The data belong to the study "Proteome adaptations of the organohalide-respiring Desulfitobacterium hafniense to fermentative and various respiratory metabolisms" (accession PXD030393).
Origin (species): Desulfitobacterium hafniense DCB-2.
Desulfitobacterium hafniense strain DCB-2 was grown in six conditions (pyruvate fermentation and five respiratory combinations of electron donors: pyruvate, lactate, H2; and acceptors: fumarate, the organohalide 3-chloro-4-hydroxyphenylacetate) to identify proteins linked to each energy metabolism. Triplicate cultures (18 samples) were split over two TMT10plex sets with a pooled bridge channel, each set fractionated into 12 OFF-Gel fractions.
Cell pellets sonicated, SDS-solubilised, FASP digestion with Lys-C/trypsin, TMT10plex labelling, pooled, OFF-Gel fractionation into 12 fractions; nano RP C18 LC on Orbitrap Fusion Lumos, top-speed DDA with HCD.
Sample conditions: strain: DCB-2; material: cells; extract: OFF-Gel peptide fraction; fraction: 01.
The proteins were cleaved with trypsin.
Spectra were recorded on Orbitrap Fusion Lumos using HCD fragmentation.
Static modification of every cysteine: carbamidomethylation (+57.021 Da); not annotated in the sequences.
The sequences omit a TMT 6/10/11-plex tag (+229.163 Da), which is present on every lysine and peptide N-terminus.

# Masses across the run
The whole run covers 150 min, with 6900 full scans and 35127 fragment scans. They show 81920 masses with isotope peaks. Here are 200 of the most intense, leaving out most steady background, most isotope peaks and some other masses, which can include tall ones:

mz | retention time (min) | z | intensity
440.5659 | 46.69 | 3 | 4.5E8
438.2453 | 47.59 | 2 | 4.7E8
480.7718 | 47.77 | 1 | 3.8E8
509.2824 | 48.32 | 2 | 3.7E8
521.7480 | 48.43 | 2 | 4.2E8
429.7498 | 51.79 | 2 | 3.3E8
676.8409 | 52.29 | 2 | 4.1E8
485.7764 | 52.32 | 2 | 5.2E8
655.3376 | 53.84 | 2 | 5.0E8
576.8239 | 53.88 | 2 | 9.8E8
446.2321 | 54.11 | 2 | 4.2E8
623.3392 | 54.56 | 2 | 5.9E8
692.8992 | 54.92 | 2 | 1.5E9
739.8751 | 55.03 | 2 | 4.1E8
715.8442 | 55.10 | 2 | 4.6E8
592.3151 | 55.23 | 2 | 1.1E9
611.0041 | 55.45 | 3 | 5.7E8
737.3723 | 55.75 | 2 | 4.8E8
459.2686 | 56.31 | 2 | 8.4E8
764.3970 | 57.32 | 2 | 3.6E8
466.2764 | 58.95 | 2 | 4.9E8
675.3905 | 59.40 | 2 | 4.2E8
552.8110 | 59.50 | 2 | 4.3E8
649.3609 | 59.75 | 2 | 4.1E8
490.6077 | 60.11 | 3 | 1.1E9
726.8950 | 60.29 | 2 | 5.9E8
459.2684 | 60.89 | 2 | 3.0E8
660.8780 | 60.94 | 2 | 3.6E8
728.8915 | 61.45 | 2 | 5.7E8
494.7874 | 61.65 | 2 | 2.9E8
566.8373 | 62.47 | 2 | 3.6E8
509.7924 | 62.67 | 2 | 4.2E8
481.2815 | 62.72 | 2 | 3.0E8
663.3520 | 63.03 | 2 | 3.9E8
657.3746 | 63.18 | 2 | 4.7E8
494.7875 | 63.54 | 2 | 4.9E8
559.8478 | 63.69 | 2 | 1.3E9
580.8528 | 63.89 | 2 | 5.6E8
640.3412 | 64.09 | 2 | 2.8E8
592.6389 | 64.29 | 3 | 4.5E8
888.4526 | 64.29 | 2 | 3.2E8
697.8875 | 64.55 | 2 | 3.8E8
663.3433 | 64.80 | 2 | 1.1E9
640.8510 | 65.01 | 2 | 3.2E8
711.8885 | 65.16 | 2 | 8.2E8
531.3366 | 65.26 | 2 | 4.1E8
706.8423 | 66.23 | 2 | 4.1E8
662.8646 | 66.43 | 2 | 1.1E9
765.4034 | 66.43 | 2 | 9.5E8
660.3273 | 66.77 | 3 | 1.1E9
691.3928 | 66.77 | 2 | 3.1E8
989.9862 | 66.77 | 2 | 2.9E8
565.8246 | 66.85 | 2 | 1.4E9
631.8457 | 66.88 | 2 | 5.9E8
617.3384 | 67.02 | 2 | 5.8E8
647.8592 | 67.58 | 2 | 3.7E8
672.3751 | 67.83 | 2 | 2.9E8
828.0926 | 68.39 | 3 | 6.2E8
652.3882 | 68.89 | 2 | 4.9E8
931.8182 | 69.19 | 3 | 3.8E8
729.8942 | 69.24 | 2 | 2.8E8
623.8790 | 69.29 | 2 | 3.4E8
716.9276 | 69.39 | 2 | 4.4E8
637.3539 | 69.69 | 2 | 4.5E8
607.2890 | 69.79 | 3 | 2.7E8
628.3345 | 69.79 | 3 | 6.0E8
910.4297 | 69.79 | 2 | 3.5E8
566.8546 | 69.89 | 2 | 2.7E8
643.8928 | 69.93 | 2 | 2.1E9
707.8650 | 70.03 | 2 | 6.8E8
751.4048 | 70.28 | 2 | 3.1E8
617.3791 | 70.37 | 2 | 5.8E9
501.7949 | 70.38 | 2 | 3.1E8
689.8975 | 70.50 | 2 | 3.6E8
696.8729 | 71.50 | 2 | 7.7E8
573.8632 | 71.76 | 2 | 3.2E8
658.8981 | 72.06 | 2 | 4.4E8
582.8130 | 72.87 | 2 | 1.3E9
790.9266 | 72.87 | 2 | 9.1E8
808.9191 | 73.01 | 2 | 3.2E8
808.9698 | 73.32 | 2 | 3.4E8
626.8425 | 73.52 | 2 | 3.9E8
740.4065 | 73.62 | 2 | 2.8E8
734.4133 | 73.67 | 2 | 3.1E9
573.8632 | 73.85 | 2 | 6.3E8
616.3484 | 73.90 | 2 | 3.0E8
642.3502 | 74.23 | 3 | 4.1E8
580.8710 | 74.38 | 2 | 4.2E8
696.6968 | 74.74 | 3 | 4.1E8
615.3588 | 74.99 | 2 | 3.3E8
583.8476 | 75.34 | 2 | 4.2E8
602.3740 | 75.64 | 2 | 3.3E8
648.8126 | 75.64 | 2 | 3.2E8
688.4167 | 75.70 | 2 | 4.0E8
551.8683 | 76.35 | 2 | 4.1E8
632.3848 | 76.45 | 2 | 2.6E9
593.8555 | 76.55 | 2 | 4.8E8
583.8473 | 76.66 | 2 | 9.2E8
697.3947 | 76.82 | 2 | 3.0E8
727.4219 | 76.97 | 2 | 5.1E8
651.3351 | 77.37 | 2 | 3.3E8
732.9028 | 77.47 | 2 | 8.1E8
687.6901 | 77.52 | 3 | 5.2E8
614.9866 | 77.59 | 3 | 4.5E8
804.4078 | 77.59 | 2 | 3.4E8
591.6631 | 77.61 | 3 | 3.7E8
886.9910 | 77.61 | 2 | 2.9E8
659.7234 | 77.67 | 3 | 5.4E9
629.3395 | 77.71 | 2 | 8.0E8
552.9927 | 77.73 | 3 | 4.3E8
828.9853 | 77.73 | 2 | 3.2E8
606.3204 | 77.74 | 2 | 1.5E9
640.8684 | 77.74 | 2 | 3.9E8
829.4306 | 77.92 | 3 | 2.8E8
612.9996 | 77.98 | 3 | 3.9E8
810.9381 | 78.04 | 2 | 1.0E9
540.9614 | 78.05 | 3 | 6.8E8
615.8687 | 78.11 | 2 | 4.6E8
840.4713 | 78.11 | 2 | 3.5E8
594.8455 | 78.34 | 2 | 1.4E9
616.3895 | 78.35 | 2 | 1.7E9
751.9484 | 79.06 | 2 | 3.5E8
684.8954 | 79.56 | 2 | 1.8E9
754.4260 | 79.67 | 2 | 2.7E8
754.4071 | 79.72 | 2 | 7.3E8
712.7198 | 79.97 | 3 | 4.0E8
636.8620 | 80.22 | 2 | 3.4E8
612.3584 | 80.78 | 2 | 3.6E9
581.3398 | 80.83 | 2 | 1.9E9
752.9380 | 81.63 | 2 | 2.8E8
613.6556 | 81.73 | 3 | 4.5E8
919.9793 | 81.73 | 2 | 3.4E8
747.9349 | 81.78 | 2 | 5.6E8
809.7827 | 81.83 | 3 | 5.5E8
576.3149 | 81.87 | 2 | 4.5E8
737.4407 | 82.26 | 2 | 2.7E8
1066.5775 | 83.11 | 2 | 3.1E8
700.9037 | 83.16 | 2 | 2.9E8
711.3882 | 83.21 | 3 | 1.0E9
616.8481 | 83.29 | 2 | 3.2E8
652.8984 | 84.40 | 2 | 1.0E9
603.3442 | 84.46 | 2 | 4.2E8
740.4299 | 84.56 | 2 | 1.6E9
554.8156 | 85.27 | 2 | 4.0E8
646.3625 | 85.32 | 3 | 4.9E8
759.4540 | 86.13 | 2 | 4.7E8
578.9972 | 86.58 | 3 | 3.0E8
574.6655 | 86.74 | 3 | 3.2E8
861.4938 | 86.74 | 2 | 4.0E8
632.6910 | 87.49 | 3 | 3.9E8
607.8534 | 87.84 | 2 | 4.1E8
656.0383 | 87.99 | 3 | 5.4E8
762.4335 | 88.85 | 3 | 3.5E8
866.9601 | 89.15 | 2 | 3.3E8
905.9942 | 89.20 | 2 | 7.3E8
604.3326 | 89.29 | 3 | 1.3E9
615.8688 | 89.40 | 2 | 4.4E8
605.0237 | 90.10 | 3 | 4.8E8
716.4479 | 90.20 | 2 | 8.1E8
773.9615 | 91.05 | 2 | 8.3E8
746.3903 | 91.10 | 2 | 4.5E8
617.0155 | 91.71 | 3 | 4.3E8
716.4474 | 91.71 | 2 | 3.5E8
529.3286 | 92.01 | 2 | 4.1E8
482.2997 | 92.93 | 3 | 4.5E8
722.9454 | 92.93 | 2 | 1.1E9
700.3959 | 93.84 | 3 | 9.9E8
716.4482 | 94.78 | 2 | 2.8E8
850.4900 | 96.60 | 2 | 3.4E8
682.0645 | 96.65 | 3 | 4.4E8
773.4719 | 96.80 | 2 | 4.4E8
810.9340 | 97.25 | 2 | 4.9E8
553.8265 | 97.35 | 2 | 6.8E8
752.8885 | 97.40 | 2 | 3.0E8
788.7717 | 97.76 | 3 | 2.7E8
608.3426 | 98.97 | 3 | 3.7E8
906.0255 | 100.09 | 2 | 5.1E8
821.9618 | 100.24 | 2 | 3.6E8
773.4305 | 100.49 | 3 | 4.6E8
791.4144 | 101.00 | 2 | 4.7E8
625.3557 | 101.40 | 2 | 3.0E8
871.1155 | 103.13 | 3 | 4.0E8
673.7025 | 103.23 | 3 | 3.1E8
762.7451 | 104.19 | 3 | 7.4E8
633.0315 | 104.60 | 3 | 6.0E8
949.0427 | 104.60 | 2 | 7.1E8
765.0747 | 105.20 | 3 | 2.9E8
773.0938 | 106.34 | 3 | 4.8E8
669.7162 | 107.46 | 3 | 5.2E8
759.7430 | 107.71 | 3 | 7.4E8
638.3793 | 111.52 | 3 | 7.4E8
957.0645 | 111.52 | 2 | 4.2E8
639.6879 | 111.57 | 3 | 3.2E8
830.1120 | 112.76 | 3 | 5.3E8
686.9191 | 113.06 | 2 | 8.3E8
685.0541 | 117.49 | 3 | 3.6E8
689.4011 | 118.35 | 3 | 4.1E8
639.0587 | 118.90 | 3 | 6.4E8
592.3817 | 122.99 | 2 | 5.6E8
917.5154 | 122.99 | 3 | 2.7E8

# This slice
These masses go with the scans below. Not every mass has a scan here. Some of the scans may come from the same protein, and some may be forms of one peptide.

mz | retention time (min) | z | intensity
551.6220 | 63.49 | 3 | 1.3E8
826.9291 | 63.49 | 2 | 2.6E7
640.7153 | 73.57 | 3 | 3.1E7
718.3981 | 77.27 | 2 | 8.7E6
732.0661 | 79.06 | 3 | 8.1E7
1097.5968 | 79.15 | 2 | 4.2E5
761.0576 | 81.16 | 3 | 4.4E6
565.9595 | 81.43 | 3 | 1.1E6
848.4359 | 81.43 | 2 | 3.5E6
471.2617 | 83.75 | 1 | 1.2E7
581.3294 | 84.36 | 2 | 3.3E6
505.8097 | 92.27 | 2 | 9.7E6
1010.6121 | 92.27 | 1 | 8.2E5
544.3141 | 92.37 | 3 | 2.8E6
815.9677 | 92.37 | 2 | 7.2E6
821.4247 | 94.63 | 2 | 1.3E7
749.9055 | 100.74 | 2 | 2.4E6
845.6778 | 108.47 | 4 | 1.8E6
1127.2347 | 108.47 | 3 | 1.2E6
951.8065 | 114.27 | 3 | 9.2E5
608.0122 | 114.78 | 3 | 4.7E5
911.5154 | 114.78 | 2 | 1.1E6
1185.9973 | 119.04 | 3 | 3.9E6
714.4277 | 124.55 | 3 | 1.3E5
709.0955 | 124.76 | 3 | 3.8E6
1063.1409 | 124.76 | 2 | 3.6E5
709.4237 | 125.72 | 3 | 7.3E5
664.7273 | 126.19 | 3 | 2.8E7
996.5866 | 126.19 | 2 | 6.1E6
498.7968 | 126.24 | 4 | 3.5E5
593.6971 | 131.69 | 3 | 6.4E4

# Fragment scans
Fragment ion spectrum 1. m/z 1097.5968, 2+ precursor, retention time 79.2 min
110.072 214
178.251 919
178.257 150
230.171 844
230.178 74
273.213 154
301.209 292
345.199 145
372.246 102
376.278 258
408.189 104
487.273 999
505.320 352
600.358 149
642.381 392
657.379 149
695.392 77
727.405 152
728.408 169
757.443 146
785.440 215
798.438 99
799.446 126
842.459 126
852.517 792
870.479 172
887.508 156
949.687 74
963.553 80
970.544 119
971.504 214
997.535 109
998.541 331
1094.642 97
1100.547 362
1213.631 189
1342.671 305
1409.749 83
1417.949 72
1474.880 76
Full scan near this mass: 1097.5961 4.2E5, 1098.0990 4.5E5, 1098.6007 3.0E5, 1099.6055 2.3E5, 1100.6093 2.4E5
Candidates:
  AADLGQGEELEPLHEK [0.99]
Source protein: Argininosuccinate synthase (argG, B8FWX2)
Peaks accounted for: 110.07 -> imm. H | 230.17 -> tag ion | 273.21 -> a(1) | 301.21 -> b(1) | 372.25 -> b(2) | 376.28 -> y(1) | 487.27 -> b(3) | 505.32 -> y(2) | 600.36 -> b(4) | 642.38 -> y(3) | 657.38 -> b(5) | 757.44 -> a(6) | 785.44 -> b(6) | 842.46 -> b(7) | 852.52 -> y(5) | 963.55 -> y(6)-H2O | 971.50 -> b(8) | 1094.64 -> y(7) | 1100.55 -> b(9) | 1213.63 -> b(10) | 1342.67 -> b(11) | 1409.75 -> y(10)

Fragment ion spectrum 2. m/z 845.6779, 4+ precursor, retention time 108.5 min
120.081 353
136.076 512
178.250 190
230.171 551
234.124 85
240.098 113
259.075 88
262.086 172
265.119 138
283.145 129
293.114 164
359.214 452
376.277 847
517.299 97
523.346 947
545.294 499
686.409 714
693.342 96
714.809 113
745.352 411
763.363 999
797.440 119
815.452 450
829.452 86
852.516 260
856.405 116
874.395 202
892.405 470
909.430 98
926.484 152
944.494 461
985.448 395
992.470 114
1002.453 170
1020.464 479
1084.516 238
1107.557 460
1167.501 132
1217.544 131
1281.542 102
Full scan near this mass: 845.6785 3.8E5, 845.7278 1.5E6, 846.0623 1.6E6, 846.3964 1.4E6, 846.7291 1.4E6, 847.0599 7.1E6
Candidates:
  ENYGYEVIAM(+15.99)AADLGQGEELEPLHEK [0.90]
Source protein: Argininosuccinate synthase (argG, B8FWX2)
Peaks accounted for: 136.08 -> imm. Y | 230.17 -> tag ion | 359.21 -> b(1) | 376.28 -> y(1) | 693.34 -> b(4) | 852.52 -> y(5) | 856.41 -> b(5) | 985.45 -> b(6) | 1084.52 -> b(7)

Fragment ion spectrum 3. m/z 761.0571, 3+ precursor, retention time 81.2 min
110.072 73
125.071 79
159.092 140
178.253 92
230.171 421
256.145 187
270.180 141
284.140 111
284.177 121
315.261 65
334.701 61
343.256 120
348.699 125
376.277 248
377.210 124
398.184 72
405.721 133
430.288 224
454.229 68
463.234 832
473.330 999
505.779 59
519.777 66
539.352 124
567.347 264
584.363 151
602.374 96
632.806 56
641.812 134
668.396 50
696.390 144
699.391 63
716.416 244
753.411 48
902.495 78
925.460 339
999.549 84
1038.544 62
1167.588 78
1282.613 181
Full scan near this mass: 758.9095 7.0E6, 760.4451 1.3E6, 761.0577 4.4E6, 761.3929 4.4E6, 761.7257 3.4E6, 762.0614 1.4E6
Candidates:
  LSHEGGDLEDPWNEPK [0.99]
Source protein: Argininosuccinate synthase (argG, B8FWX2)
Peaks accounted for: 110.07 -> imm. H | 159.09 -> imm. W | 230.17 -> tag ion | 256.15 -> int. PW-CO | 284.14 -> int. PW | 284.18 -> b(3)++ | 315.26 -> a(1) | 343.26 -> b(1) | 348.70 -> b(4)++ | 376.28 -> y(1) | 377.21 -> b(5)++ | 398.18 -> int. PWN | 405.72 -> b(6)++ | 430.29 -> b(2) | 454.23 -> b(7)-H2O++ | 463.23 -> b(7)++ | 473.33 -> y(2) | 519.78 -> b(8)++ | 539.35 -> a(3) | 567.35 -> b(3) | 584.36 -> y(3)-H2O | 602.37 -> y(3) | 632.81 -> b(10)-H2O++ | 641.81 -> b(10)++ | 668.40 -> a(4) | 696.39 -> b(4) | 699.39 -> y(4)-NH3 | 716.42 -> y(4) | 753.41 -> b(5) | 902.50 -> y(5) | 925.46 -> b(7) | 999.55 -> y(6) | 1038.54 -> b(8) | 1167.59 -> b(9) | 1282.61 -> b(10)

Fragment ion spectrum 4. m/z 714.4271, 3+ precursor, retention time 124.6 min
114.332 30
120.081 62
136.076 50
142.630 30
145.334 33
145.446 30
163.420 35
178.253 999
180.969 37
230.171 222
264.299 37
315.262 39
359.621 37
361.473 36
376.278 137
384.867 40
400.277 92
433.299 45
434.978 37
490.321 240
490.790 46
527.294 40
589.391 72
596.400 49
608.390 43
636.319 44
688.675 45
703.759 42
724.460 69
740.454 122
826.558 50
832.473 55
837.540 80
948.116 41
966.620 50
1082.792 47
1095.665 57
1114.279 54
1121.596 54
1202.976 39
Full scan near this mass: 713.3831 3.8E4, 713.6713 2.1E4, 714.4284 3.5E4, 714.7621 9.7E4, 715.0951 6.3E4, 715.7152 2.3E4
Candidates: no reliable match

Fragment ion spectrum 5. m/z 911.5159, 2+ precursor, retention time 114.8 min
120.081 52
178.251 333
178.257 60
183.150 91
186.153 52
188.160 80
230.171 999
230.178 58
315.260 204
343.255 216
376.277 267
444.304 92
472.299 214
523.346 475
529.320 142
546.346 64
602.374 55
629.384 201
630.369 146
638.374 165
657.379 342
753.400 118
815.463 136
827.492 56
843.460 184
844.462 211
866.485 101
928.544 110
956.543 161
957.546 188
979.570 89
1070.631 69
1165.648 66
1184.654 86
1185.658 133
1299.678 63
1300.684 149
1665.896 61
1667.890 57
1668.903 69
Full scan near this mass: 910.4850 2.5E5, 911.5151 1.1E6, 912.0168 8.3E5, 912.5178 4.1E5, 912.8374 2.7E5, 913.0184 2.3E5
Candidates:
  IEGQWLIDDFK [0.99]
Source protein: Prokaryotic membrane lipoprotein lipid attachment site profile (Dhaf_0293, B8G0U2)
Peaks accounted for: 120.08 -> imm. F | 230.17 -> tag ion | 315.26 -> a(1) | 343.26 -> b(1) | 376.28 -> y(1) | 444.30 -> a(2) | 472.30 -> b(2) | 523.35 -> y(2) | 529.32 -> b(3) | 629.38 -> a(4) | 638.37 -> y(3) | 657.38 -> b(4) | 753.40 -> y(4) | 815.46 -> a(5) | 843.46 -> b(5) | 866.49 -> y(5) | 928.54 -> a(6) | 956.54 -> b(6) | 957.55 -> b(6) 13C | 979.57 -> y(6) | 1165.65 -> y(7) | 1184.65 -> b(8) | 1299.68 -> b(9)

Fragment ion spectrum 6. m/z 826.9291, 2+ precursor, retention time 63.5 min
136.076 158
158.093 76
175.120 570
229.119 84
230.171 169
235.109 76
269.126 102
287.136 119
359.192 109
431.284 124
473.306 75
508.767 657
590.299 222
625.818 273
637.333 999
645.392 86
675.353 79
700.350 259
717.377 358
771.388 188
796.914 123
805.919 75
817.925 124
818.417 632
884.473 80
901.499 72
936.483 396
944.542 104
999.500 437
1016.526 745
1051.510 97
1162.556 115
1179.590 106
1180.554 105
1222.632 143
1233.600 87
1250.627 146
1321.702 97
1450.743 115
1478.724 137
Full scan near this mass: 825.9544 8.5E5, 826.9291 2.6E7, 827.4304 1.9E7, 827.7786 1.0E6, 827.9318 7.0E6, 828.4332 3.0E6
Candidates:
  SREDAIDYAVER [0.99]
Source protein: Argininosuccinate synthase (argG, B8FWX2)
Peaks accounted for: 136.08 -> imm. Y | 158.09 -> y(1)-NH3 | 175.12 -> y(1) | 229.12 -> int. ID | 230.17 -> tag ion | 235.11 -> int. YA | 287.14 -> y(2)-NH3 | 473.31 -> b(2) | 508.77 -> b(7)++ | 590.30 -> b(8)++ | 625.82 -> b(9)++ | 637.33 -> y(5) | 675.35 -> b(10)++ | 700.35 -> b(4)-NH3 | 717.38 -> b(4) | 771.39 -> b(5)-NH3 | 817.93 -> prec-H2O++ | 818.42 -> prec-NH3++ | 884.47 -> b(6)-NH3 | 901.50 -> b(6) | 936.48 -> y(8) | 999.50 -> b(7)-NH3 | 1016.53 -> b(7) | 1051.51 -> y(9) | 1162.56 -> b(8)-NH3 | 1179.59 -> b(8) | 1180.55 -> y(10) | 1222.63 -> a(9) | 1233.60 -> b(9)-NH3 | 1250.63 -> b(9)

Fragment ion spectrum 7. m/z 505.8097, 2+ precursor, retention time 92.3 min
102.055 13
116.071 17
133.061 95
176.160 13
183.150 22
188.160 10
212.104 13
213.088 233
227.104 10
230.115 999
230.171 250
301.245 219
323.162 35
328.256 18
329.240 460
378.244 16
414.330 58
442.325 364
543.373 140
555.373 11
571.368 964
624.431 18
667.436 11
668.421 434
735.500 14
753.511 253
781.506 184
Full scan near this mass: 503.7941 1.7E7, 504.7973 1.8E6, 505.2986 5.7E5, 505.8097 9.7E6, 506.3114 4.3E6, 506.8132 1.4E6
Candidates:
  VLEPLPN [0.99]
Source protein: Translation initiation factor IF-1 (infA, Q250K9)
Peaks accounted for: 102.06 -> imm. E | 133.06 -> y(1) | 212.10 -> y(2)-H2O | 213.09 -> y(2)-NH3 | 227.10 -> int. EP | 230.12 -> y(2) | 230.17 -> tag ion | 301.25 -> a(1) | 329.24 -> b(1) | 414.33 -> a(2) | 442.33 -> b(2) | 543.37 -> a(3) | 571.37 -> b(3) | 668.42 -> b(4) | 753.51 -> a(5) | 781.51 -> b(5)

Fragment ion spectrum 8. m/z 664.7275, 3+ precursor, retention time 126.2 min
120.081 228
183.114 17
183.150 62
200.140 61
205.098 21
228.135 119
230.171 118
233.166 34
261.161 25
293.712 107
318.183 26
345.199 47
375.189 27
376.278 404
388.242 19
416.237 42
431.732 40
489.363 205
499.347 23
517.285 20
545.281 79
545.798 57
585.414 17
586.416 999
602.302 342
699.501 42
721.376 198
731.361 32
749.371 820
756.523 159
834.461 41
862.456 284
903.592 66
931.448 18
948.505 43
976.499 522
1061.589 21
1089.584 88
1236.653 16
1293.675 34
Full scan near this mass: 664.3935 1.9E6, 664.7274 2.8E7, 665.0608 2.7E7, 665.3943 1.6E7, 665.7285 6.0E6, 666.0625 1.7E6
Candidates:
  DAEGFINLFGLPLK [0.99]
Source protein: Argininosuccinate synthase (argG, B8FWX2)
Peaks accounted for: 120.08 -> imm. F | 200.14 -> int. IN-CO | 205.10 -> int. GF | 228.14 -> int. IN | 230.17 -> tag ion | 233.17 -> int. FI-CO | 261.16 -> int. FI | 293.71 -> y(3)++ | 318.18 -> int. GFI | 345.20 -> b(1) | 376.28 -> y(1) | 388.24 -> a(2) | 416.24 -> b(2) | 489.36 -> y(2) | 517.29 -> a(3) | 545.28 -> b(3) | 586.42 -> y(3) | 602.30 -> b(4) | 699.50 -> y(4) | 721.38 -> a(5) | 731.36 -> b(5)-H2O | 749.37 -> b(5) | 756.52 -> y(5) | 834.46 -> a(6) | 862.46 -> b(6) | 903.59 -> y(6) | 948.51 -> a(7) | 976.50 -> b(7) | 1061.59 -> a(8) | 1089.58 -> b(8) | 1236.65 -> b(9) | 1293.68 -> b(10)

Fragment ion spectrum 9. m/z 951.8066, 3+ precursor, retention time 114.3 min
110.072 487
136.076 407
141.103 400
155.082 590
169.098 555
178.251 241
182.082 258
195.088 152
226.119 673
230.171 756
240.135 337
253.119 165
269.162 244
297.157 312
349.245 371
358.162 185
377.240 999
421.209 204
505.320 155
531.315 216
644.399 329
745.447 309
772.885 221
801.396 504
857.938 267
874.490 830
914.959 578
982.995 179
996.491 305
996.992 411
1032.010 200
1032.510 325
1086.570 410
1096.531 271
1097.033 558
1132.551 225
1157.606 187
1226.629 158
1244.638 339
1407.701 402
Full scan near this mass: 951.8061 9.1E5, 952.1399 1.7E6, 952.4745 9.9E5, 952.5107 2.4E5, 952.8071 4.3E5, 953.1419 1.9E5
Candidates:
  FPGLTEPDASYHGLNYAEALGPAAY [0.99]
Source protein: O-acetylhomoserine/O-acetylserine sulfhydrylase (Dhaf_1146, B8G0Z0)
Peaks accounted for: 110.07 -> imm. H | 136.08 -> imm. Y | 141.10 -> int. PA-CO | 155.08 -> int. PG | 169.10 -> int. PA | 182.08 -> y(1) | 195.09 -> int. HG | 226.12 -> int. GPA | 230.17 -> tag ion | 240.14 -> int. PAA | 253.12 -> y(2) | 297.16 -> int. GPAA | 349.25 -> a(1) | 377.24 -> b(1) | 421.21 -> y(4) | 531.32 -> b(3) | 644.40 -> b(4) | 745.45 -> b(5) | 772.89 -> b(12)++ | 801.40 -> b(13)++ | 857.94 -> b(14)++ | 874.49 -> b(6) | 914.96 -> b(15)++ | 996.49 -> b(16)++ | 996.99 -> b(16)++ 13C | 1032.01 -> b(17)++ | 1032.51 -> b(17)++ 13C | 1086.57 -> b(8) | 1096.53 -> b(18)++ | 1097.03 -> b(18)++ 13C | 1157.61 -> b(9) | 1226.63 -> b(10)-H2O | 1244.64 -> b(10) | 1407.70 -> b(11)

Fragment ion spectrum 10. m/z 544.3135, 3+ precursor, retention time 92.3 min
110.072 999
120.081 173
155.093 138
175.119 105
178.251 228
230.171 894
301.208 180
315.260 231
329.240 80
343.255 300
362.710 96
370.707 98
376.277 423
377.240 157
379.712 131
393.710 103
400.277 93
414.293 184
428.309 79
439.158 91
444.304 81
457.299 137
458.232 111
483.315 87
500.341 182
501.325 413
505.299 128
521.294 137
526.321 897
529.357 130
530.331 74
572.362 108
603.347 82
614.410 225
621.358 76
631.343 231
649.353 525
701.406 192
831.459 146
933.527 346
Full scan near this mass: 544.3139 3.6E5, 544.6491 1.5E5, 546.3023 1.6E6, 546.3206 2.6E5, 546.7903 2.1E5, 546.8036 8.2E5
Candidates:
  LTQEVDSVEIIR [0.90]
Source protein: Prokaryotic membrane lipoprotein lipid attachment site profile (Dhaf_0293, B8G0U2)
Peaks accounted for: 175.12 -> y(1) | 230.17 -> tag ion | 315.26 -> a(1) | 343.26 -> b(1) | 444.30 -> b(2) | 530.33 -> y(4) | 572.36 -> b(3) | 701.41 -> b(4) | 831.46 -> y(7)

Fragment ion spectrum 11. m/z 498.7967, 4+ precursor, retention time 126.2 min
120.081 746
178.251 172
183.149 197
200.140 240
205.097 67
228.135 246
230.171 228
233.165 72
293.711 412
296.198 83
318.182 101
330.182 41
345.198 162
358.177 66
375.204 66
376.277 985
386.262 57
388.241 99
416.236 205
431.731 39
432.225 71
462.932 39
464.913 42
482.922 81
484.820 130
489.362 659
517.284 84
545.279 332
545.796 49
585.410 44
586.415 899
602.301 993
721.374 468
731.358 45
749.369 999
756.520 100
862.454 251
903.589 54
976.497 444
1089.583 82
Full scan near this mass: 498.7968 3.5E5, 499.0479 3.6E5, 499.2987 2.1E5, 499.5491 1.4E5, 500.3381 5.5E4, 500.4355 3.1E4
Same neutral mass as scan 8, in a different charge state and at about the same time. Shared peaks include that scan's b(7), b(8), y(1), y(2), y(3), y(3)++, y(5) and y(6).
Candidates:
  DAEGFINLFGLPLK [0.99]
Source protein: Argininosuccinate synthase (argG, B8FWX2)
Peaks accounted for: 120.08 -> imm. F | 200.14 -> int. IN-CO | 205.10 -> int. GF | 228.14 -> int. IN | 230.17 -> tag ion | 293.71 -> y(3)++ | 318.18 -> int. GFI | 345.20 -> b(1) | 375.20 -> int. FIN | 376.28 -> y(1) | 388.24 -> a(2) | 416.24 -> b(2) | 432.23 -> int. GFIN | 489.36 -> y(2) | 517.28 -> a(3) | 545.28 -> b(3) | 586.42 -> y(3) | 602.30 -> b(4) | 721.37 -> a(5) | 731.36 -> b(5)-H2O | 749.37 -> b(5) | 756.52 -> y(5) | 862.45 -> b(6) | 903.59 -> y(6) | 976.50 -> b(7) | 1089.58 -> b(8)

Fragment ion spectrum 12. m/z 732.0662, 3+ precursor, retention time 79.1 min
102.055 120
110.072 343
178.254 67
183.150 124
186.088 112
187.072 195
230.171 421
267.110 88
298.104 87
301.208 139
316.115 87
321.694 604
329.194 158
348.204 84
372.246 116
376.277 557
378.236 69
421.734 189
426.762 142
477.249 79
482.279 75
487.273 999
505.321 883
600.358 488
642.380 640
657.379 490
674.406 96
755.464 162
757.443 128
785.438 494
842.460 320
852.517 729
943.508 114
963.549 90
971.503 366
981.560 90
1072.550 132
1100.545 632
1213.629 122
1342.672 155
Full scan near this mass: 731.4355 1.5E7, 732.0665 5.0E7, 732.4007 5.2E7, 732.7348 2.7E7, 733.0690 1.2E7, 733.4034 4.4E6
Same neutral mass as scan 1, at another charge and at about the same time. The peaks in common include that scan's b(8), b(9), b(10), b(11), y(1), y(2), y(3) and y(5).
Candidates:
  AADLGQGEELEPLHEK [0.99]
Source protein: Argininosuccinate synthase (argG, B8FWX2)
Peaks accounted for: 102.06 -> imm. E | 110.07 -> imm. H | 186.09 -> int. GQ | 187.07 -> int. AD | 230.17 -> tag ion | 267.11 -> int. HE | 298.10 -> int. GEE-H2O | 301.21 -> b(1) | 316.12 -> int. GEE | 321.69 -> y(3)++ | 348.20 -> int. PLH | 372.25 -> b(2) | 376.28 -> y(1) | 378.24 -> y(4)++ | 426.76 -> y(5)++ | 477.25 -> int. EPLH | 482.28 -> y(6)-H2O++ | 487.27 -> b(3) | 505.32 -> y(2) | 600.36 -> b(4) | 642.38 -> y(3) | 657.38 -> b(5) | 755.46 -> y(4) | 757.44 -> a(6) | 785.44 -> b(6) | 842.46 -> b(7) | 852.52 -> y(5) | 943.51 -> a(8) | 963.55 -> y(6)-H2O | 971.50 -> b(8) | 981.56 -> y(6) | 1072.55 -> a(9) | 1100.55 -> b(9) | 1213.63 -> b(10) | 1342.67 -> b(11)

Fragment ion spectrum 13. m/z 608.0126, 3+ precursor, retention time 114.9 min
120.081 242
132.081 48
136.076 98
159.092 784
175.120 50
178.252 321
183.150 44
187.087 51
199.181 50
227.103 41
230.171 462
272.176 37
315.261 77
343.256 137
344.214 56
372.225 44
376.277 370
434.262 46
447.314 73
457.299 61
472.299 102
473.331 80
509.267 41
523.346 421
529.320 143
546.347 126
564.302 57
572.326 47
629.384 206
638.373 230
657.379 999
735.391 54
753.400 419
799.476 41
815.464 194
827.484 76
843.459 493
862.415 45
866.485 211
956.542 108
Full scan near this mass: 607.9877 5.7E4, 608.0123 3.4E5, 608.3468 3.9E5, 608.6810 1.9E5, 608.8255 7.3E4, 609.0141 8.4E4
Same neutral mass as scan 5, at another charge and at about the same time. Shared peaks include that scan's b(4), b(5), b(6), y(1), y(2), y(3), y(4) and y(5).
Candidates:
  IEGQWLIDDFK [0.99]
Source protein: Prokaryotic membrane lipoprotein lipid attachment site profile (Dhaf_0293, B8G0U2)
Peaks accounted for: 120.08 -> imm. F | 159.09 -> imm. W | 230.17 -> tag ion | 315.26 -> a(1) | 343.26 -> b(1) | 376.28 -> y(1) | 472.30 -> b(2) | 523.35 -> y(2) | 529.32 -> b(3) | 629.38 -> a(4) | 638.37 -> y(3) | 657.38 -> b(4) | 735.39 -> y(4)-H2O | 753.40 -> y(4) | 815.46 -> a(5) | 843.46 -> b(5) | 866.49 -> y(5) | 956.54 -> b(6)

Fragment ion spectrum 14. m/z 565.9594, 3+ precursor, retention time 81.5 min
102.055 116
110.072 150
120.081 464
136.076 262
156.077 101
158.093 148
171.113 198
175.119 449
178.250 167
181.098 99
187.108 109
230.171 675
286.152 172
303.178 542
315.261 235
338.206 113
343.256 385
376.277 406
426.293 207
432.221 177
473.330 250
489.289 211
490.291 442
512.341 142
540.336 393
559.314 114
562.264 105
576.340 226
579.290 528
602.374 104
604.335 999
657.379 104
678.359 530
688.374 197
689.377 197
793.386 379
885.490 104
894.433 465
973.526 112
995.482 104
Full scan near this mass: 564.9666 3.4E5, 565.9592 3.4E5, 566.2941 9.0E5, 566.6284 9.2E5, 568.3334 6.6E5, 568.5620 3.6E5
Candidates:
  IM(+15.99)NPTTDVFEQR [0.99]
Source protein: O-acetylhomoserine/O-acetylserine sulfhydrylase (Dhaf_1146, B8G0Z0)
Peaks accounted for: 102.06 -> imm. E | 120.08 -> imm. F | 158.09 -> y(1)-NH3 | 175.12 -> y(1) | 230.17 -> tag ion | 286.15 -> y(2)-NH3 | 303.18 -> y(2) | 315.26 -> a(1) | 343.26 -> b(1) | 426.29 -> b(2)-CH4SO | 432.22 -> y(3) | 490.29 -> b(2) | 540.34 -> b(3)-CH4SO | 562.26 -> y(4)-NH3 | 576.34 -> a(3) | 579.29 -> y(4) | 604.34 -> b(3) | 678.36 -> y(5) | 793.39 -> y(6) | 894.43 -> y(7) | 995.48 -> y(8)

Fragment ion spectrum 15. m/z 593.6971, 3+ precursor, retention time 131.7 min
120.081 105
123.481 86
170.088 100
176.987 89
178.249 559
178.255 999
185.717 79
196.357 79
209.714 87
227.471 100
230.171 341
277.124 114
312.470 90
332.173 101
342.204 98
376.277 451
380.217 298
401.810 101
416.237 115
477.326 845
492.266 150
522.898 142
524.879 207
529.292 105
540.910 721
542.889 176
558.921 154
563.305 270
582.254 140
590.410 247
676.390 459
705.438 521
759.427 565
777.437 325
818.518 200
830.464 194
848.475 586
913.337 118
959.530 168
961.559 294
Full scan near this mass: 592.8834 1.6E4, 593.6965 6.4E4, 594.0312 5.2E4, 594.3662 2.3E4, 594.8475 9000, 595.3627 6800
Candidates:
  FDALTALLDLTK [0.99]
Source protein: LemA family protein (Dhaf_2430, B8FU44)
Peaks accounted for: 120.08 -> imm. F | 230.17 -> tag ion | 342.20 -> int. LLD | 376.28 -> y(1) | 477.33 -> y(2) | 492.27 -> b(2) | 563.31 -> b(3) | 590.41 -> y(3) | 676.39 -> b(4) | 705.44 -> y(4) | 759.43 -> b(5)-H2O | 777.44 -> b(5) | 818.52 -> y(5) | 830.46 -> b(6)-H2O | 848.48 -> b(6) | 961.56 -> b(7)

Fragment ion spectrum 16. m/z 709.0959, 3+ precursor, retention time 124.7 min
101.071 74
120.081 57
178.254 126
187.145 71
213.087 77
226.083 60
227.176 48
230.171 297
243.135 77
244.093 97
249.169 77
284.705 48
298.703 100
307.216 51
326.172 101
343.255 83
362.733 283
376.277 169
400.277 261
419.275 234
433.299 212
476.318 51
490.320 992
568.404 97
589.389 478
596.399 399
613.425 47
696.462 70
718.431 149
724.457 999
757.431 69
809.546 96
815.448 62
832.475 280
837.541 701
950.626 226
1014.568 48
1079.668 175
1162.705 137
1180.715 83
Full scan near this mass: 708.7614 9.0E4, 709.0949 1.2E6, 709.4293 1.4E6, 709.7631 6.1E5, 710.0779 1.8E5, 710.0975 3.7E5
Candidates:
  LGPVQLLETLNEVGGK [0.99]
Source protein: Argininosuccinate synthase (argG, B8FWX2)
Peaks accounted for: 101.07 -> imm. Q | 226.08 -> int. NE-H2O | 227.18 -> int. LL | 230.17 -> tag ion | 243.14 -> int. LE | 244.09 -> int. NE | 343.26 -> b(1) | 376.28 -> y(1) | 400.28 -> b(2) | 433.30 -> y(2) | 490.32 -> y(3) | 568.40 -> a(4) | 589.39 -> y(4) | 596.40 -> b(4) | 696.46 -> a(5) | 718.43 -> y(5) | 724.46 -> b(5) | 809.55 -> a(6) | 815.45 -> y(6)-NH3 | 832.48 -> y(6) | 837.54 -> b(6) | 950.63 -> b(7) | 1079.67 -> b(8) | 1162.71 -> b(9)-H2O | 1180.72 -> b(9)

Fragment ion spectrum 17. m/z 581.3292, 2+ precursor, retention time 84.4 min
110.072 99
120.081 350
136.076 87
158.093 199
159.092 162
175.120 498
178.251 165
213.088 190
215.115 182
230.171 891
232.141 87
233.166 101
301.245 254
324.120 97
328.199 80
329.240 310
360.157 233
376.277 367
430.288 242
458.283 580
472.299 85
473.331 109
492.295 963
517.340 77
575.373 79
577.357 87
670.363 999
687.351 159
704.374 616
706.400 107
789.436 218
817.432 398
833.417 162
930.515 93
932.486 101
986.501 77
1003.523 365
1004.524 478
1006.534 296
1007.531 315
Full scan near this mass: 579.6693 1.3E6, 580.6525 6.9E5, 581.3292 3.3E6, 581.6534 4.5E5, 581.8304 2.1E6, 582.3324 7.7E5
Candidates:
  VEPDFLGR [0.99]
Source protein: Major facilitator superfamily MFS_1 (Dhaf_1114, B8FZV0)
Peaks accounted for: 120.08 -> imm. F | 158.09 -> y(1)-NH3 | 175.12 -> y(1) | 213.09 -> int. PD | 215.12 -> y(2)-NH3 | 230.17 -> tag ion | 232.14 -> y(2) | 301.25 -> a(1) | 328.20 -> y(3)-NH3 | 329.24 -> b(1) | 360.16 -> int. PDF | 430.29 -> a(2) | 458.28 -> b(2) | 492.30 -> y(4) | 670.36 -> b(4) | 687.35 -> y(6)-NH3 | 704.37 -> y(6) | 789.44 -> a(5) | 817.43 -> b(5) | 833.42 -> y(7) | 930.52 -> b(6)

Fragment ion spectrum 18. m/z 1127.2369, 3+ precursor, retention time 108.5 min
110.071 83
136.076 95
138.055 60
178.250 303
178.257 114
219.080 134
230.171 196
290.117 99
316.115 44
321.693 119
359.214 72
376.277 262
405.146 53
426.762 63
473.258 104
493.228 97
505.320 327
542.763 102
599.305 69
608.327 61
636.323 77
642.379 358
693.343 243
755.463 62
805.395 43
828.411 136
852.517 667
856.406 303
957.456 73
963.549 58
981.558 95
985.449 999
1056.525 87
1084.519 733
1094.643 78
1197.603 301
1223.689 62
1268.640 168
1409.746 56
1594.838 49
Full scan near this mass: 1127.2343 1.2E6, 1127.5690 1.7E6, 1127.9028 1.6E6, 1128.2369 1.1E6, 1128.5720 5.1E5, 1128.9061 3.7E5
The same neutral mass as scan 2, in a different charge state and at about the same time. The peaks in common include scan 2's b(1), b(4), b(5), b(6), b(7), y(1) and y(5).
Candidates:
  ENYGYEVIAM(+15.99)AADLGQGEELEPLHEK [0.99]
Source protein: Argininosuccinate synthase (argG, B8FWX2)
Peaks accounted for: 110.07 -> imm. H | 136.08 -> imm. Y | 219.08 -> int. AM(+15.99) | 230.17 -> tag ion | 290.12 -> int. AM(+15.99)A | 316.12 -> int. GEE | 321.69 -> y(3)++ | 359.21 -> b(1) | 376.28 -> y(1) | 405.15 -> int. M(+15.99)AAD | 426.76 -> y(5)++ | 473.26 -> b(2) | 505.32 -> y(2) | 608.33 -> a(3) | 636.32 -> b(3) | 642.38 -> y(3) | 693.34 -> b(4) | 755.46 -> y(4) | 828.41 -> a(5) | 852.52 -> y(5) | 856.41 -> b(5) | 957.46 -> a(6) | 963.55 -> y(6)-H2O | 981.56 -> y(6) | 985.45 -> b(6) | 1056.53 -> y(17)++ | 1084.52 -> b(7) | 1094.64 -> y(7) | 1197.60 -> b(8) | 1223.69 -> y(8) | 1268.64 -> b(9) | 1409.75 -> y(10) | 1594.84 -> y(12)

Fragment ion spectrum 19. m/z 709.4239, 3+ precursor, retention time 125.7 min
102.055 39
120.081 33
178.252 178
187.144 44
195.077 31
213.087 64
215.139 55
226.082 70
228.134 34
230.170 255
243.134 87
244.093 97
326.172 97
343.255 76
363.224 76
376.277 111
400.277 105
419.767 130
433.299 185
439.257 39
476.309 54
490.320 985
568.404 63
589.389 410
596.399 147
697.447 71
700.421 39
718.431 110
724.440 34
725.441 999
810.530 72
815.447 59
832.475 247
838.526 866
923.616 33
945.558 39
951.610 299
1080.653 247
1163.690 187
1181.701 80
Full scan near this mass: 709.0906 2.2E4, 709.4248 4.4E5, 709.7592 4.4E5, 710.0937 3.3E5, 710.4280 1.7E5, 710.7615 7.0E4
Against scan 16, the neutral mass is about 0.98 Da heavier. Shared peaks include scan 16's b(2), b(4), y(1), y(2), y(3), y(4), y(5) and y(6). Moved by the same mass: scan 16's b(5) to 725.44, b(6) to 838.53, b(7) to 951.61, b(8) to 1080.65, b(9) to 1181.70.
Candidates:
  LGPVQ(+0.98)LLETLNEVGGK [0.99]
Source protein: Argininosuccinate synthase (argG, B8FWX2)
Peaks accounted for: 102.06 -> imm. E | 187.14 -> int. TL-CO | 215.14 -> int. TL | 226.08 -> int. NE-H2O | 228.13 -> int. LN | 230.17 -> tag ion | 243.13 -> int. Q(+0.98)L | 244.09 -> int. NE | 326.17 -> int. PVQ(+0.98) | 343.26 -> b(1) | 376.28 -> y(1) | 400.28 -> b(2) | 433.30 -> y(2) | 439.26 -> int. PVQ(+0.98)L | 490.32 -> y(3) | 568.40 -> a(4) | 589.39 -> y(4) | 596.40 -> b(4) | 697.45 -> a(5) | 700.42 -> y(5)-H2O | 718.43 -> y(5) | 725.44 -> b(5) | 810.53 -> a(6) | 815.45 -> y(6)-NH3 | 832.48 -> y(6) | 838.53 -> b(6) | 923.62 -> a(7) | 945.56 -> y(7) | 951.61 -> b(7) | 1080.65 -> b(8) | 1163.69 -> b(9)-H2O | 1181.70 -> b(9)

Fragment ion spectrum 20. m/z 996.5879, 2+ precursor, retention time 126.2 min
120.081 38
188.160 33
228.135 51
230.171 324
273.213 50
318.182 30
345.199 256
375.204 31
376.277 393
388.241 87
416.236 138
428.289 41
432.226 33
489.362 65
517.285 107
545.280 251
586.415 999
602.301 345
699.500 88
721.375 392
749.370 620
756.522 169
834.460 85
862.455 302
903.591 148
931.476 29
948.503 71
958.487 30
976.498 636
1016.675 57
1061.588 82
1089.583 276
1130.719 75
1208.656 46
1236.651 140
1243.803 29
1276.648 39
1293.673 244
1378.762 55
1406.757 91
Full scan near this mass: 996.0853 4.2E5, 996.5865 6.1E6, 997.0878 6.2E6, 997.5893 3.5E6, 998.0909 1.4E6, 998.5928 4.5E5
Same neutral mass as scan 8, in a different charge state and at about the same time. Recurring here: scan 8's b(9), b(10), y(1), y(2), y(3), y(4), y(5) and y(6).
Candidates:
  DAEGFINLFGLPLK [0.99]
Source protein: Argininosuccinate synthase (argG, B8FWX2)
Peaks accounted for: 120.08 -> imm. F | 228.14 -> int. IN | 230.17 -> tag ion | 318.18 -> int. GFI | 345.20 -> b(1) | 375.20 -> int. FIN | 376.28 -> y(1) | 388.24 -> a(2) | 416.24 -> b(2) | 432.23 -> int. GFIN | 489.36 -> y(2) | 517.29 -> a(3) | 545.28 -> b(3) | 586.42 -> y(3) | 602.30 -> b(4) | 699.50 -> y(4) | 721.38 -> a(5) | 749.37 -> b(5) | 756.52 -> y(5) | 834.46 -> a(6) | 862.46 -> b(6) | 903.59 -> y(6) | 948.50 -> a(7) | 958.49 -> b(7)-H2O | 976.50 -> b(7) | 1016.68 -> y(7) | 1061.59 -> a(8) | 1089.58 -> b(8) | 1130.72 -> y(8) | 1208.66 -> a(9) | 1236.65 -> b(9) | 1243.80 -> y(9) | 1276.65 -> b(10)-NH3 | 1293.67 -> b(10) | 1378.76 -> a(11) | 1406.76 -> b(11)

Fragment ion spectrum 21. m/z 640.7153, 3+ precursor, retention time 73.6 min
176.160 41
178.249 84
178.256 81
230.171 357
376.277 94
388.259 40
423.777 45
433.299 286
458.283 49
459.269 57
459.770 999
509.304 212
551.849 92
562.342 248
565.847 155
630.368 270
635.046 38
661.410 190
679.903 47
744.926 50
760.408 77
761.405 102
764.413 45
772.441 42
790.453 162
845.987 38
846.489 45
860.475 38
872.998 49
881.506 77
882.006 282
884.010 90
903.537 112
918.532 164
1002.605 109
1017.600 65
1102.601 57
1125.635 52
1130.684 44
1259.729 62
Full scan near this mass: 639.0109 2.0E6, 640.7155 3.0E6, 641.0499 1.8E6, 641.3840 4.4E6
Candidates:
  SKEDVIEVEGK [0.99]
Source protein: Translation initiation factor IF-1 (infA, Q250K9)
Peaks accounted for: 230.17 -> tag ion | 376.28 -> y(1) | 433.30 -> y(2) | 459.77 -> b(4)++ | 509.30 -> b(5)++ | 562.34 -> y(3) | 565.85 -> b(6)++ | 630.37 -> b(7)++ | 635.05 -> prec-NH3+++ | 661.41 -> y(4) | 679.90 -> b(8)++ | 772.44 -> y(5)-H2O | 790.45 -> y(5) | 903.54 -> y(6) | 918.53 -> b(4) | 1002.61 -> y(7) | 1017.60 -> b(5) | 1130.68 -> b(6) | 1259.73 -> b(7)

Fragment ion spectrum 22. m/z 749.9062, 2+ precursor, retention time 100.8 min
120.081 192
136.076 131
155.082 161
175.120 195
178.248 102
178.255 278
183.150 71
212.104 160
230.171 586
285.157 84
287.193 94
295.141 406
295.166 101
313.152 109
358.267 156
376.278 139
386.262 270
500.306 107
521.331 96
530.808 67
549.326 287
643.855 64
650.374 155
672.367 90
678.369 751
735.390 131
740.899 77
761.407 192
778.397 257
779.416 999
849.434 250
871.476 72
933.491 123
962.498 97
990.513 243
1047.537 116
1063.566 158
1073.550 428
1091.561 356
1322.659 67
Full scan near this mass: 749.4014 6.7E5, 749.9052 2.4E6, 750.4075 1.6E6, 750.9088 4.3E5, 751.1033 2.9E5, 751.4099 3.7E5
Candidates:
  GVYETPGGTILY [0.99]
Source protein: Argininosuccinate synthase (argG, B8FWX2)
Peaks accounted for: 136.08 -> imm. Y | 155.08 -> int. PG | 212.10 -> int. PGG | 230.17 -> tag ion | 287.19 -> b(1) | 295.17 -> y(2) | 313.15 -> int. TPGG | 358.27 -> a(2) | 386.26 -> b(2) | 521.33 -> a(3) | 549.33 -> b(3) | 650.37 -> a(4) | 678.37 -> b(4) | 740.90 -> prec-H2O++ | 761.41 -> b(5)-H2O | 779.42 -> b(5) | 933.49 -> b(7) | 990.51 -> b(8) | 1063.57 -> a(9) | 1073.55 -> b(9)-H2O | 1091.56 -> b(9)

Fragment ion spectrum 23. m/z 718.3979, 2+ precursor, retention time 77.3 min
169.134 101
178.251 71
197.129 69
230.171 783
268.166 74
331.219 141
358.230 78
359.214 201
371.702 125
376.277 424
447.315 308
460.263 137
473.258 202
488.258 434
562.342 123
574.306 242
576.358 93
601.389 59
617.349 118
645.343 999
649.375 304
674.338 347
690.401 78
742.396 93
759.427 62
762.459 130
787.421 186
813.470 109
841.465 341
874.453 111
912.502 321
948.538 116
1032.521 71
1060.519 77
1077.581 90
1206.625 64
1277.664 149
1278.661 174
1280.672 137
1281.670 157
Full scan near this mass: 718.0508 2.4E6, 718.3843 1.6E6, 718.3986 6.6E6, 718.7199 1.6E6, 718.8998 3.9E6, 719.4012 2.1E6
Candidates:
  EEWISGEK [0.99]
Source protein: Uncharacterized protein (Dhaf_3347, B8G2L5)
Peaks accounted for: 230.17 -> tag ion | 331.22 -> a(1) | 359.21 -> b(1) | 376.28 -> y(1) | 460.26 -> a(2) | 488.26 -> b(2) | 562.34 -> y(3) | 649.38 -> y(4) | 674.34 -> b(3) | 759.43 -> a(4) | 762.46 -> y(5) | 787.42 -> b(4) | 874.45 -> b(5) | 948.54 -> y(6) | 1032.52 -> a(7) | 1060.52 -> b(7) | 1077.58 -> y(7)

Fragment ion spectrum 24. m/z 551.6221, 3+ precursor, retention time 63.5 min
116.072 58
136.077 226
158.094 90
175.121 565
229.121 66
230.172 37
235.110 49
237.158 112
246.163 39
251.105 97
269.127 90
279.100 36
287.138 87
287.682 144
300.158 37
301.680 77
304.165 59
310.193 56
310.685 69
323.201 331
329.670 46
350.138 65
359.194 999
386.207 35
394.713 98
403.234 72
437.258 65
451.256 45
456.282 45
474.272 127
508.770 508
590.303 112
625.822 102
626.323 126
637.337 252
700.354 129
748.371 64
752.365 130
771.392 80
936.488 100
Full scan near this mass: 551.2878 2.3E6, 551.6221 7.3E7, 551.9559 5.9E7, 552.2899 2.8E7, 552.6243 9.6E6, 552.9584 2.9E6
The same neutral mass as scan 6, in a different charge state and at about the same time. Shared peaks include scan 6's b(7)++, b(8)++, b(9)++, y(1), y(5) and y(8).
Candidates:
  SREDAIDYAVER [0.99]
Source protein: Argininosuccinate synthase (argG, B8FWX2)
Peaks accounted for: 136.08 -> imm. Y | 158.09 -> y(1)-NH3 | 175.12 -> y(1) | 229.12 -> int. ID | 230.17 -> tag ion | 235.11 -> int. YA | 237.16 -> b(2)++ | 251.11 -> int. DY-CO | 279.10 -> int. DY | 287.14 -> y(2)-NH3 | 300.16 -> int. DAI | 301.68 -> b(3)++ | 304.17 -> y(2) | 350.14 -> int. DYA | 359.19 -> b(4)++ | 386.21 -> y(3)-NH3 | 394.71 -> b(5)++ | 403.23 -> y(3) | 451.26 -> b(6)++ | 456.28 -> b(2)-NH3 | 474.27 -> y(4) | 508.77 -> b(7)++ | 590.30 -> b(8)++ | 625.82 -> b(9)++ | 626.32 -> b(9)++ 13C | 637.34 -> y(5) | 700.35 -> b(4)-NH3 | 752.37 -> y(6) | 771.39 -> b(5)-NH3 | 936.49 -> y(8)

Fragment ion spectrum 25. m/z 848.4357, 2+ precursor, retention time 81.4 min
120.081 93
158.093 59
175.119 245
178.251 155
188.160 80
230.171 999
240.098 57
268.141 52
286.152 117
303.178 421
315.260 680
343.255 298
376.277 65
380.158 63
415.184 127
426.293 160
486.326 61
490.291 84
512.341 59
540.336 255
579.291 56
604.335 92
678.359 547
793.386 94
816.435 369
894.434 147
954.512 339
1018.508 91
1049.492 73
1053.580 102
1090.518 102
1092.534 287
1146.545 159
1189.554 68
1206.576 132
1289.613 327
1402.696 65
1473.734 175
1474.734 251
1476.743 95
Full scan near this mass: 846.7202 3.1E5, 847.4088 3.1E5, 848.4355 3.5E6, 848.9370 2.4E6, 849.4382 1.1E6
The same neutral mass as scan 14, in a different charge state and at about the same time. Recurring here: that scan's b(2), b(3), y(1), y(2), y(4), y(5), y(6) and y(7).
Candidates:
  IM(+15.99)NPTTDVFEQR [0.99]
Source protein: O-acetylhomoserine/O-acetylserine sulfhydrylase (Dhaf_1146, B8G0Z0)
Peaks accounted for: 120.08 -> imm. F | 158.09 -> y(1)-NH3 | 175.12 -> y(1) | 230.17 -> tag ion | 286.15 -> y(2)-NH3 | 303.18 -> y(2) | 315.26 -> a(1) | 343.26 -> b(1) | 415.18 -> int. PTTD | 426.29 -> b(2)-CH4SO | 490.29 -> b(2) | 540.34 -> b(3)-CH4SO | 579.29 -> y(4) | 604.34 -> b(3) | 678.36 -> y(5) | 793.39 -> y(6) | 816.44 -> prec-CH4SO++ | 894.43 -> y(7) | 954.51 -> b(7)-CH4SO | 1018.51 -> b(7) | 1053.58 -> b(8)-CH4SO | 1092.53 -> y(9) | 1189.55 -> y(10)-NH3 | 1206.58 -> y(10) | 1289.61 -> y(11)-CH4SO

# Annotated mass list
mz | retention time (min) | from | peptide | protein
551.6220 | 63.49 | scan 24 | SREDAIDYAVER | argG
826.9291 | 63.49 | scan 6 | SREDAIDYAVER | argG
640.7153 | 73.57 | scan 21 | SKEDVIEVEGK | infA
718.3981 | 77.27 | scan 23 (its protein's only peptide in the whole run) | EEWISGEK | Uncharacterized protein (B8G2L5) (rests on one peptide)
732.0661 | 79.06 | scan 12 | AADLGQGEELEPLHEK | argG
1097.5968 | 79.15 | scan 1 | AADLGQGEELEPLHEK | argG
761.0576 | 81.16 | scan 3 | LSHEGGDLEDPWNEPK | argG
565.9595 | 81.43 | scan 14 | IM(+15.99)NPTTDVFEQR | O-acetylhomoserine/O-acetylserine sulfhydrylase (B8G0Z0)
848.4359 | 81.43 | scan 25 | IM(+15.99)NPTTDVFEQR | O-acetylhomoserine/O-acetylserine sulfhydrylase (B8G0Z0)
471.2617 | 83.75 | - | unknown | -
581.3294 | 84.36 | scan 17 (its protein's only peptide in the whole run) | VEPDFLGR | Major facilitator superfamily MFS_1 (B8FZV0) (rests on one peptide)
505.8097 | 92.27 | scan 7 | VLEPLPN | infA
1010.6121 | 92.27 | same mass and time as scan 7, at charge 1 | VLEPLPN | infA
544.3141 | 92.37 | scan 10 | LTQEVDSVEIIR | Prokaryotic membrane lipoprotein lipid attachment site profile (B8G0U2)
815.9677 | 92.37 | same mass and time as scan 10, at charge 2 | LTQEVDSVEIIR | Prokaryotic membrane lipoprotein lipid attachment site profile (B8G0U2)
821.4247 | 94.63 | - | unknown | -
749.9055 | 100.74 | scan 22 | GVYETPGGTILY | argG
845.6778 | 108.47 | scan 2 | ENYGYEVIAM(+15.99)AADLGQGEELEPLHEK | argG
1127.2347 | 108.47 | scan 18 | ENYGYEVIAM(+15.99)AADLGQGEELEPLHEK | argG
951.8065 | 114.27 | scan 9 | FPGLTEPDASYHGLNYAEALGPAAY | O-acetylhomoserine/O-acetylserine sulfhydrylase (B8G0Z0)
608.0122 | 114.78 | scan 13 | IEGQWLIDDFK | Prokaryotic membrane lipoprotein lipid attachment site profile (B8G0U2)
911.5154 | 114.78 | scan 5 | IEGQWLIDDFK | Prokaryotic membrane lipoprotein lipid attachment site profile (B8G0U2)
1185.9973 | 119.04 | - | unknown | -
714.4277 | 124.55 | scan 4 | unknown | -
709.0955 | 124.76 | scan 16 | LGPVQLLETLNEVGGK | argG
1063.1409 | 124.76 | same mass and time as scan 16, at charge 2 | LGPVQLLETLNEVGGK | argG
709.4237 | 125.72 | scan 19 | LGPVQ(+0.98)LLETLNEVGGK | argG
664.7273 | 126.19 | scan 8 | DAEGFINLFGLPLK | argG
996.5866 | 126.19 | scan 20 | DAEGFINLFGLPLK | argG
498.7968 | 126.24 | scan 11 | DAEGFINLFGLPLK | argG
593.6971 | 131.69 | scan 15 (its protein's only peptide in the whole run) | FDALTALLDLTK | LemA family protein (B8FU44) (rests on one peptide)

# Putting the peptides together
- Scans 1, 2, 3, 6, 8, 11, 12, 16, 18, 19, 20, 22 and 24: 7 peptides of Argininosuccinate synthase (argG, B8FWX2). These scans cover residues 23-48, 150-161, 182-197, 234-249, 269-280 and 376-389 of its 401 residues.
- Scans 5, 10 and 13: 2 peptides of Prokaryotic membrane lipoprotein lipid attachment site profile (Dhaf_0293, B8G0U2). These scans cover residues 88-99 and 138-148 of its 153 residues.
- Scans 7 and 21: 2 peptides of Translation initiation factor IF-1 (infA, Q250K9). These scans cover residues 2-19 of its 72 residues.
- Scans 9, 14 and 25: 2 peptides of O-acetylhomoserine/O-acetylserine sulfhydrylase (Dhaf_1146, B8G0Z0). These scans cover residues 60-71 and 236-260 of its 429 residues.